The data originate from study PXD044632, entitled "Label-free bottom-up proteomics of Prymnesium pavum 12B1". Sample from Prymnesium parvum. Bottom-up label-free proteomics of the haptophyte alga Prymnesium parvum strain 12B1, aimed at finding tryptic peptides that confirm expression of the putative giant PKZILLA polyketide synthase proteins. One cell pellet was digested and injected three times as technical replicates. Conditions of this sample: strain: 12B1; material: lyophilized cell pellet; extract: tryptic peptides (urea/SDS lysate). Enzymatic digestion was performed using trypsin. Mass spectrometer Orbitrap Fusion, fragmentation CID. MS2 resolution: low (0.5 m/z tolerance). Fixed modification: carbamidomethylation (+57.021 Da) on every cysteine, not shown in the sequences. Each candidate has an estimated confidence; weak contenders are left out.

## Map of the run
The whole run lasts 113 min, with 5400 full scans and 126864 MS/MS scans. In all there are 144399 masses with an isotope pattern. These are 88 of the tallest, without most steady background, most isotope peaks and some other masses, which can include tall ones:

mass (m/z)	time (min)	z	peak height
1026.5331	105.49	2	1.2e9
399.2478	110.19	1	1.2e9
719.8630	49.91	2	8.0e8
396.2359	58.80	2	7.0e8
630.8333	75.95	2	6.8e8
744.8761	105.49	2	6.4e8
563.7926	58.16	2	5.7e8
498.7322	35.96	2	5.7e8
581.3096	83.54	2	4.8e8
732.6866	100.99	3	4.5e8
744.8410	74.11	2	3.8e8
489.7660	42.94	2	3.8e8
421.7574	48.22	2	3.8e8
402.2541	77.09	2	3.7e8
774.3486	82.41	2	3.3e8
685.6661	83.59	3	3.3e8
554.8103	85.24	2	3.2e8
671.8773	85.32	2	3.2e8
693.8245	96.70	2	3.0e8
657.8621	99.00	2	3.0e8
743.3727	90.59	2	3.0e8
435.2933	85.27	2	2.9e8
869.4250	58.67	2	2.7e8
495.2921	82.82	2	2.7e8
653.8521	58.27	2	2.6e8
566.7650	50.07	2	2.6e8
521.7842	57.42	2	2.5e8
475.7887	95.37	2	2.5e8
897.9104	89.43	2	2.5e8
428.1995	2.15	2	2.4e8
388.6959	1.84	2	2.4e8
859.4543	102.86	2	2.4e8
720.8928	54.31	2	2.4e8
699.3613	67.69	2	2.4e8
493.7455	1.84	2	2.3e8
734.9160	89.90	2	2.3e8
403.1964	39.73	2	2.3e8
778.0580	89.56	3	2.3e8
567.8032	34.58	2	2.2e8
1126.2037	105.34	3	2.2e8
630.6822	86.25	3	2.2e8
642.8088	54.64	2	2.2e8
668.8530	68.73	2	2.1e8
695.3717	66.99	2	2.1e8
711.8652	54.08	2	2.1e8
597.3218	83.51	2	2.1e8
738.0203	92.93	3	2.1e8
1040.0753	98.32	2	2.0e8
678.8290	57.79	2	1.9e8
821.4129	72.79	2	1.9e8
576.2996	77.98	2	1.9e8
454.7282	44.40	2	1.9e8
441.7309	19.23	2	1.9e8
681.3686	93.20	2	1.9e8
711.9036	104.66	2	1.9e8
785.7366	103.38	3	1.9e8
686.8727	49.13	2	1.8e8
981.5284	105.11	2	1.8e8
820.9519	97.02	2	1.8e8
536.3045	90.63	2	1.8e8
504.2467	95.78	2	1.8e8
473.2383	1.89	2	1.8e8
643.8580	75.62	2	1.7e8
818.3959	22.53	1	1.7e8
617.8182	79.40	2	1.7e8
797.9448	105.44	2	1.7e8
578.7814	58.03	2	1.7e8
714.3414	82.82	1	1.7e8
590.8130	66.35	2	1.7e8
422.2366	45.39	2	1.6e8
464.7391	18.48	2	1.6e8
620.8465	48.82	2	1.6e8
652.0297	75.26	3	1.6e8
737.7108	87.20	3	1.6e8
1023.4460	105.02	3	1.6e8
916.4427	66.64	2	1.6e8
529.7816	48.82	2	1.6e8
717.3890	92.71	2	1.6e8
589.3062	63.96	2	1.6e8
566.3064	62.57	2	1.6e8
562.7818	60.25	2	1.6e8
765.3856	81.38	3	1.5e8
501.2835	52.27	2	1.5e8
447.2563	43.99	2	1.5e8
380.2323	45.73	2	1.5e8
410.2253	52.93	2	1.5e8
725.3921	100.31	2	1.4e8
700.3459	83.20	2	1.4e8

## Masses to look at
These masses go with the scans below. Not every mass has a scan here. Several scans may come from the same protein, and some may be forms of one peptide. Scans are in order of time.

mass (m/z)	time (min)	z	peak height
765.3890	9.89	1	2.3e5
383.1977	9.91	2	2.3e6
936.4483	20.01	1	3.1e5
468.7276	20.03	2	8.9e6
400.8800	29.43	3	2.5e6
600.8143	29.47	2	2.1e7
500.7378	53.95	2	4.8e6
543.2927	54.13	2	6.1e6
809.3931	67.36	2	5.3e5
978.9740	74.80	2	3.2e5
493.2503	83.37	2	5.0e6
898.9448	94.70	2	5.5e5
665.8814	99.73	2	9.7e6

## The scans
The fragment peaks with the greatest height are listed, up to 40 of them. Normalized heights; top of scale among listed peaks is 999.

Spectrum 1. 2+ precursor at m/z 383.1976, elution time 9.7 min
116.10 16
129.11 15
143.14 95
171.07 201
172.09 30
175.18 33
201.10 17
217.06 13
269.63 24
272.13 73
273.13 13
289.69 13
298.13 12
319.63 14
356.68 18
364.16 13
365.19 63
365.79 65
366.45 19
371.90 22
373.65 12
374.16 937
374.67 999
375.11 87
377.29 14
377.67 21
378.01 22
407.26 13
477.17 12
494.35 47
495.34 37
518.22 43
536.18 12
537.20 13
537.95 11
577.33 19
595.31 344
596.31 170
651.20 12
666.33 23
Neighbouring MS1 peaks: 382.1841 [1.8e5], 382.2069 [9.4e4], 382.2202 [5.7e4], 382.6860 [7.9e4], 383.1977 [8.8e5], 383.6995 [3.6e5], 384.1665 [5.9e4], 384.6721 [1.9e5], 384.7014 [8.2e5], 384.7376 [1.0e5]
Sequences that fit:
1. VATSTMR (prob. 98%)
Protein: Large ribosomal subunit protein bL28c (AB1Y20_014095, A0AB34IGC7)
Assignments: 175.18 [y1]; 494.35 [y4]; 595.31 [y5]; 666.33 [y6]; 171.07 [b2]; 272.13 [b3]; 143.14 [a2]; 374.67 [p-H2O++]; 596.31 [y5 iso1]

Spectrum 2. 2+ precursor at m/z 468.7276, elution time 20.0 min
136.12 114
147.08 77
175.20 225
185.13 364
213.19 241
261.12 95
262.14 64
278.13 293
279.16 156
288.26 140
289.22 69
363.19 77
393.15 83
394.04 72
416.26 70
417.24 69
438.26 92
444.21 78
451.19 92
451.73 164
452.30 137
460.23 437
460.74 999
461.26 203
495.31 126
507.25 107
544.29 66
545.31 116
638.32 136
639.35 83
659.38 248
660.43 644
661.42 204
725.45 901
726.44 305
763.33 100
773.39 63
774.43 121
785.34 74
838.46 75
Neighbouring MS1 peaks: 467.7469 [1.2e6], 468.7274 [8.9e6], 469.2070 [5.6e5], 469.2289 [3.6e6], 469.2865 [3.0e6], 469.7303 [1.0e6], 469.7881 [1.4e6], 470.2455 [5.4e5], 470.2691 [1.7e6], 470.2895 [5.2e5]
Sequences that fit:
1. YNDQQIR (prob. 99%)
Protein: Ribosomal protein (AB1Y20_022200, A0AB34JFN0)
Assignments: 175.20 [y1]; 288.26 [y2]; 416.26 [y3]; 544.29 [y4]; 659.38 [y5]; 773.39 [y6]; 278.13 [b2]; 393.15 [b3]; 261.12 [b2-NH3]

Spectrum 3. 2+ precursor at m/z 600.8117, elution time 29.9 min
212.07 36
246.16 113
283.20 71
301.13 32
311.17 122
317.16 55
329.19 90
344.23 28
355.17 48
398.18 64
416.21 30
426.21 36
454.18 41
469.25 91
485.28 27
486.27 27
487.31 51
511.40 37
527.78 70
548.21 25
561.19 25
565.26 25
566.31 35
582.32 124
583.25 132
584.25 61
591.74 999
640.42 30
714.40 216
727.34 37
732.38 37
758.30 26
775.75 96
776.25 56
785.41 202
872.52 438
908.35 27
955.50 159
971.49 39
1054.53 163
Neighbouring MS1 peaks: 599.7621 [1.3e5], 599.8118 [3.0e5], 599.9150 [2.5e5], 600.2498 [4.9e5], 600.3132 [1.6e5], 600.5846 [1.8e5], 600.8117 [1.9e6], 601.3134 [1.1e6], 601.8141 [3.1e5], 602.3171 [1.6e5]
Sequences that fit:
1. AGTVSANPGEAVK (prob. 99%)
Protein: Ribosomal protein (AB1Y20_022200, A0AB34JFN0)
Assignments: 246.16 [y2]; 317.16 [y3]; 714.40 [y7]; 785.41 [y8]; 872.52 [y9]; 971.49 [y10]; 565.26 [y12++]; 329.19 [b4]; 416.21 [b5]; 487.31 [b6]; 955.50 [b11]; 1054.53 [b12]; 485.28 [y5-H2O]; 582.32 [y6-H2O]; 212.07 [b3-H2O]; 311.17 [b4-H2O]; 398.18 [b5-H2O]; 469.25 [b6-H2O]; 583.25 [b7-H2O]; 727.34 [a9]; 591.74 [p-H2O++]

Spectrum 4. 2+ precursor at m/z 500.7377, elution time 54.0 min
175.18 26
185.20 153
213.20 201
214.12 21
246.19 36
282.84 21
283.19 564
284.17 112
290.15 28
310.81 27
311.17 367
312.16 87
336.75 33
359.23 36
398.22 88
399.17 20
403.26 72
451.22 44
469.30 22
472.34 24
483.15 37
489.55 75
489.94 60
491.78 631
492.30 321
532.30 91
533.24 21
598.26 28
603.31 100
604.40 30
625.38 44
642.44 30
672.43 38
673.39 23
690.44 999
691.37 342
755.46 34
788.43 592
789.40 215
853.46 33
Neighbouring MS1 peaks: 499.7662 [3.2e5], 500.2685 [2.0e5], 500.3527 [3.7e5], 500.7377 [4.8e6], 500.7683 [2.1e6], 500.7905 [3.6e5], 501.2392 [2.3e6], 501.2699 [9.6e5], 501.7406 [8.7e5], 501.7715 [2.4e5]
Sequences that fit:
1. FYSAELDR (prob. 99%)
Protein: Large ribosomal subunit protein bL28c (AB1Y20_014095, A0AB34IGC7)
Assignments: 175.18 [y1]; 290.15 [y2]; 403.26 [y3]; 532.30 [y4]; 603.31 [y5]; 690.44 [y6]; 853.46 [y7]; 311.17 [b2]; 398.22 [b3]; 469.30 [b4]; 598.26 [b5]; 672.43 [y6-H2O]; 451.22 [b4-H2O]; 283.19 [a2]; 491.78 [p-H2O++]; 399.17 [b3 iso1]; 533.24 [y4 iso1]; 604.40 [y5 iso1]; 691.37 [y6 iso1]

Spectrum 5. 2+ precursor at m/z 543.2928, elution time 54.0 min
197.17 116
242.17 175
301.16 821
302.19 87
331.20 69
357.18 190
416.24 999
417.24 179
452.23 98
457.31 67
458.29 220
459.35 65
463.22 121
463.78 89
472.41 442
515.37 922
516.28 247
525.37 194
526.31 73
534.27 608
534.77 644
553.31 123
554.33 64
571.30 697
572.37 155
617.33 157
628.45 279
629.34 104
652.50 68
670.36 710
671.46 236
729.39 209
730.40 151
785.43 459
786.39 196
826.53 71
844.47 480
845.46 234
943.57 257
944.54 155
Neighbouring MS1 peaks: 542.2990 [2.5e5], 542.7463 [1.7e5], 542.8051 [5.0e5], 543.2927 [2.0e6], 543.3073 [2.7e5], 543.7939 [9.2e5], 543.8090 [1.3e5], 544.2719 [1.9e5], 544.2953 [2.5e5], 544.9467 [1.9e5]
Sequences that fit:
1. AAVDTLVDPGK (prob. 99%)
Protein: Ribosomal protein (AB1Y20_022200, A0AB34JFN0)
Assignments: 301.16 [y3]; 416.24 [y4]; 515.37 [y5]; 628.45 [y6]; 729.39 [y7]; 844.47 [y8]; 943.57 [y9]; 472.41 [y9++]; 242.17 [b3]; 357.18 [b4]; 458.29 [b5]; 571.30 [b6]; 670.36 [b7]; 785.43 [b8]; 826.53 [y8-H2O]; 553.31 [b6-H2O]; 652.50 [b7-H2O]; 534.77 [p-H2O++]; 417.24 [y4 iso1]; 459.35 [b5 iso1]; 516.28 [y5 iso1]; 572.37 [b6 iso1]; 629.34 [y6 iso1]; 671.46 [b7 iso1]; 786.39 [b8 iso1]; 845.46 [y8 iso1]; 944.54 [y9 iso1]

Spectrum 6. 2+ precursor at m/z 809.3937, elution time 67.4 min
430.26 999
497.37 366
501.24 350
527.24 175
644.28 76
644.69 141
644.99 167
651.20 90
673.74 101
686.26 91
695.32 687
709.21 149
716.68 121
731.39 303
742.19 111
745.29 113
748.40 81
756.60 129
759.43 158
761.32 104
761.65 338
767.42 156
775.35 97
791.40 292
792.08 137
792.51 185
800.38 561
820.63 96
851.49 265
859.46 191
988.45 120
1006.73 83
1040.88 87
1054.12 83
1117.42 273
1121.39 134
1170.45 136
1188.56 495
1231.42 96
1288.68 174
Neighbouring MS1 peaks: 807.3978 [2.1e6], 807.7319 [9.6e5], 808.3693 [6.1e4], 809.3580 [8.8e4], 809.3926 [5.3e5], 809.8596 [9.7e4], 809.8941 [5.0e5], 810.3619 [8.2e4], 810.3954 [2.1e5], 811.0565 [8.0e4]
Sequences that fit:
1. DITGPQFQTEAPTGR (prob. 99%)
Protein: Uncharacterized protein (AB1Y20_021822, A0AB34JKH8)
Assignments: 430.26 [y4]; 501.24 [y5]; 731.39 [y7]; 859.46 [y8]; 1288.68 [y12]; 644.99 [y12++]; 695.32 [y13++]; 759.43 [b7]; 988.45 [b9]; 1188.56 [b11]; 800.38 [p-H2O++]

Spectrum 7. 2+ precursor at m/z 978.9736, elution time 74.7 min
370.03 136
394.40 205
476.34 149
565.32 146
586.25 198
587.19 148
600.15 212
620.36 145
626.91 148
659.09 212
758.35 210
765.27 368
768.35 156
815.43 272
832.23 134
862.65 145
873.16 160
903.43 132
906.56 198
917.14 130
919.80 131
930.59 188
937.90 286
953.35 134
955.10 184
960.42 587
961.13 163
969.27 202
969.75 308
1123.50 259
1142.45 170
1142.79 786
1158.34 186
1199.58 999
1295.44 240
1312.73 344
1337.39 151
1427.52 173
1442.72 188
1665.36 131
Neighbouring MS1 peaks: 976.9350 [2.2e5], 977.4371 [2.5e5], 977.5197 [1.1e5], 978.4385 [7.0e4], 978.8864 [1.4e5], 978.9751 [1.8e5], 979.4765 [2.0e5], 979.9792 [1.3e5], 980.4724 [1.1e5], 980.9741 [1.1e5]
Sequences that fit:
1. LVDSDDLGPDDTQAQIVR (prob. 99%)
Protein: Uncharacterized protein (AB1Y20_007954, A0AB34IV81)
Assignments: 586.25 [y5]; 930.59 [y8]; 1142.79 [y10]; 1199.58 [y11]; 600.15 [y11++]; 1312.73 [y12]; 1427.52 [y13]; 873.16 [y16++]; 758.35 [b7]; 1442.72 [b14]; 815.43 [y7 or b8]; 969.75 [p-H2O++]

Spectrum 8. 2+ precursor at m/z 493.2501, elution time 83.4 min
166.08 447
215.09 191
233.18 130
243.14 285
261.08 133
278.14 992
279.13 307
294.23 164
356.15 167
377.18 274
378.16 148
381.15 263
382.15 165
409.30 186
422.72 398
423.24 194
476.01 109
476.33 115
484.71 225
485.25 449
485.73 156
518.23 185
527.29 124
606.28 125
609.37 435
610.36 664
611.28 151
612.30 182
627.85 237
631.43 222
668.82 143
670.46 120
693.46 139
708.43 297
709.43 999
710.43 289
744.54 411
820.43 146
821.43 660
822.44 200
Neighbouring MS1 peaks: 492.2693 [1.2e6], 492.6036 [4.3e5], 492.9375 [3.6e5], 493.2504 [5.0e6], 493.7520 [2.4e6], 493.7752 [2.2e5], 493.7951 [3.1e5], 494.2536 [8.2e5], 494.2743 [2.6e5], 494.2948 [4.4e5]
Sequences that fit:
1. YNVDLSKF (prob. 99%)
Protein: Large ribosomal subunit protein bL28c (AB1Y20_014095, A0AB34IGC7)
Assignments: 166.08 [y1]; 294.23 [y2]; 381.15 [y3]; 609.37 [y5]; 708.43 [y6]; 822.44 [y7]; 278.14 [b2]; 377.18 [b3]; 820.43 [b7]; 476.33 [y4-H2O]; 261.08 [b2-NH3]

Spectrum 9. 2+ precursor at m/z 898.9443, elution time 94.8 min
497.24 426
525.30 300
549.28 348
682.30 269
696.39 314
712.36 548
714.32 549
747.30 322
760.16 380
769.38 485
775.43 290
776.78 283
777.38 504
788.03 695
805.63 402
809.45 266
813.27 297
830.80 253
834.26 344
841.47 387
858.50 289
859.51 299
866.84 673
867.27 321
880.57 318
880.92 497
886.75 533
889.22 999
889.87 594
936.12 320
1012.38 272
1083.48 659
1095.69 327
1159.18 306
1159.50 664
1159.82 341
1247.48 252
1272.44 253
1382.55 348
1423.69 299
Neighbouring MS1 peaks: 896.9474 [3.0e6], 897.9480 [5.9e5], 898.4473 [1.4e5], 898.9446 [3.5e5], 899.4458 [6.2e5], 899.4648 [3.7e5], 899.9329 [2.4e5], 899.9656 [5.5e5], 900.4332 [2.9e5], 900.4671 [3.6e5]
Sequences that fit:
1. SLITGELLNSSGDSFEK (prob. 90%)
Protein: ABC1 atypical kinase-like domain-containing protein (AB1Y20_017697, A0AB34JP55)
Assignments: 682.30 [y6]; 769.38 [y7]; 1083.48 [y10]; 1382.55 [y13]; 714.32 [b7]; 696.39 [b7-H2O]; 809.45 [b8-H2O]; 889.87 [p-H2O++]

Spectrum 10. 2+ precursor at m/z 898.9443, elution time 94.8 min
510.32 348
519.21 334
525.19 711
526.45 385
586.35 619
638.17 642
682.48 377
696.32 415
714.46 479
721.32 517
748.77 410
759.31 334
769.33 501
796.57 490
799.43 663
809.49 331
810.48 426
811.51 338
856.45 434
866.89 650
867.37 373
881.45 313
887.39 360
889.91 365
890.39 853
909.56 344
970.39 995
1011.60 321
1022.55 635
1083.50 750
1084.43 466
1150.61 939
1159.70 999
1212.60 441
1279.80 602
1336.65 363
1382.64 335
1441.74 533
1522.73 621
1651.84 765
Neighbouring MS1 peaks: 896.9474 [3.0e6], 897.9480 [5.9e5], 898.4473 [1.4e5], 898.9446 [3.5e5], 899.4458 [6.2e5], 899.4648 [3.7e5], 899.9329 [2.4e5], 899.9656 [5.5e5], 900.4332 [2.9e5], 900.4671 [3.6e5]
Same precursor as scan 9 and at about the same time. The peaks in common include that scan's b7, y7, y10 and y13.
Sequences that fit:
1. SLITGELLNSSGDSFEK (prob. 90%)
Protein: ABC1 atypical kinase-like domain-containing protein (AB1Y20_017697, A0AB34JP55)
Assignments: 510.32 [y4]; 769.33 [y7]; 856.45 [y8]; 970.39 [y9]; 1083.50 [y10]; 1382.64 [y13]; 714.46 [b7]; 696.32 [b7-H2O]; 809.49 [b8-H2O]; 889.91 [p-H2O++]; 1084.43 [y10 iso1]

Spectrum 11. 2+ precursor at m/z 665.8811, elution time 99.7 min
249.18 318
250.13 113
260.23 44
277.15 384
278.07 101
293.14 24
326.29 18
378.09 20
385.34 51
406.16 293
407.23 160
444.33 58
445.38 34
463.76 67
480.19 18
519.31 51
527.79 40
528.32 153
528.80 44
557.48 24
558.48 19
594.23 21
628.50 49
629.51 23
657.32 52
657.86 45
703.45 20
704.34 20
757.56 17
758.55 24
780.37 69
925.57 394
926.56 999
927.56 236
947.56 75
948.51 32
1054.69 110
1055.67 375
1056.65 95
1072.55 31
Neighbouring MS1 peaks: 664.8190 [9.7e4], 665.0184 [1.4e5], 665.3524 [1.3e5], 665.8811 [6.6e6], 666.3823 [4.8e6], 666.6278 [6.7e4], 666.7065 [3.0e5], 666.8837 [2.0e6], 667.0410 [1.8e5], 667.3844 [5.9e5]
Sequences that fit:
1. LYEPAEAIAILK (prob. 99%)
Protein: Ribosomal protein (AB1Y20_022200, A0AB34JFN0)
Assignments: 260.23 [y2]; 444.33 [y4]; 557.48 [y5]; 628.50 [y6]; 925.57 [y9]; 1054.69 [y10]; 527.79 [y10++]; 277.15 [b2]; 406.16 [b3]; 249.18 [a2]; 378.09 [a3]; 629.51 [y6 iso1]

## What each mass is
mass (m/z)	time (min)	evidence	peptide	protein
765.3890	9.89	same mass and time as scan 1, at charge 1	VATSTMR	Large ribosomal subunit protein bL28c (A0AB34IGC7)
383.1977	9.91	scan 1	VATSTMR	Large ribosomal subunit protein bL28c (A0AB34IGC7)
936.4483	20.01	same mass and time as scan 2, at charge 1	YNDQQIR	Ribosomal protein (A0AB34JFN0)
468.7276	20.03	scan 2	YNDQQIR	Ribosomal protein (A0AB34JFN0)
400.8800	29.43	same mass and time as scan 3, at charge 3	AGTVSANPGEAVK	Ribosomal protein (A0AB34JFN0)
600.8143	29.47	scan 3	AGTVSANPGEAVK	Ribosomal protein (A0AB34JFN0)
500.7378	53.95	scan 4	FYSAELDR	Large ribosomal subunit protein bL28c (A0AB34IGC7)
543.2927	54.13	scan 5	AAVDTLVDPGK	Ribosomal protein (A0AB34JFN0)
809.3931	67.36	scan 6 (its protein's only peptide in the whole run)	DITGPQFQTEAPTGR	Uncharacterized protein (A0AB34JKH8) (rests on one peptide)
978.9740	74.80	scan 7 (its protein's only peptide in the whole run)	LVDSDDLGPDDTQAQIVR	Uncharacterized protein (A0AB34IV81) (rests on one peptide)
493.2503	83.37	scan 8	YNVDLSKF	Large ribosomal subunit protein bL28c (A0AB34IGC7)
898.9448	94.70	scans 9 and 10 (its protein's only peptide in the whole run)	SLITGELLNSSGDSFEK	ABC1 atypical kinase-like domain-containing protein (A0AB34JP55) (rests on one peptide)
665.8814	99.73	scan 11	LYEPAEAIAILK	Ribosomal protein (A0AB34JFN0)

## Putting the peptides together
- Scans 1, 4 and 8: 3 peptides of Large ribosomal subunit protein bL28c (AB1Y20_014095, A0AB34IGC7). These scans cover residues 102-109, 115-121 and 135-142 of its 142 residues.
- Scans 2, 3, 5 and 11: 4 peptides of Ribosomal protein (AB1Y20_022200, A0AB34JFN0). These scans cover residues 46-68, 91-97 and 179-191 of its 271 residues.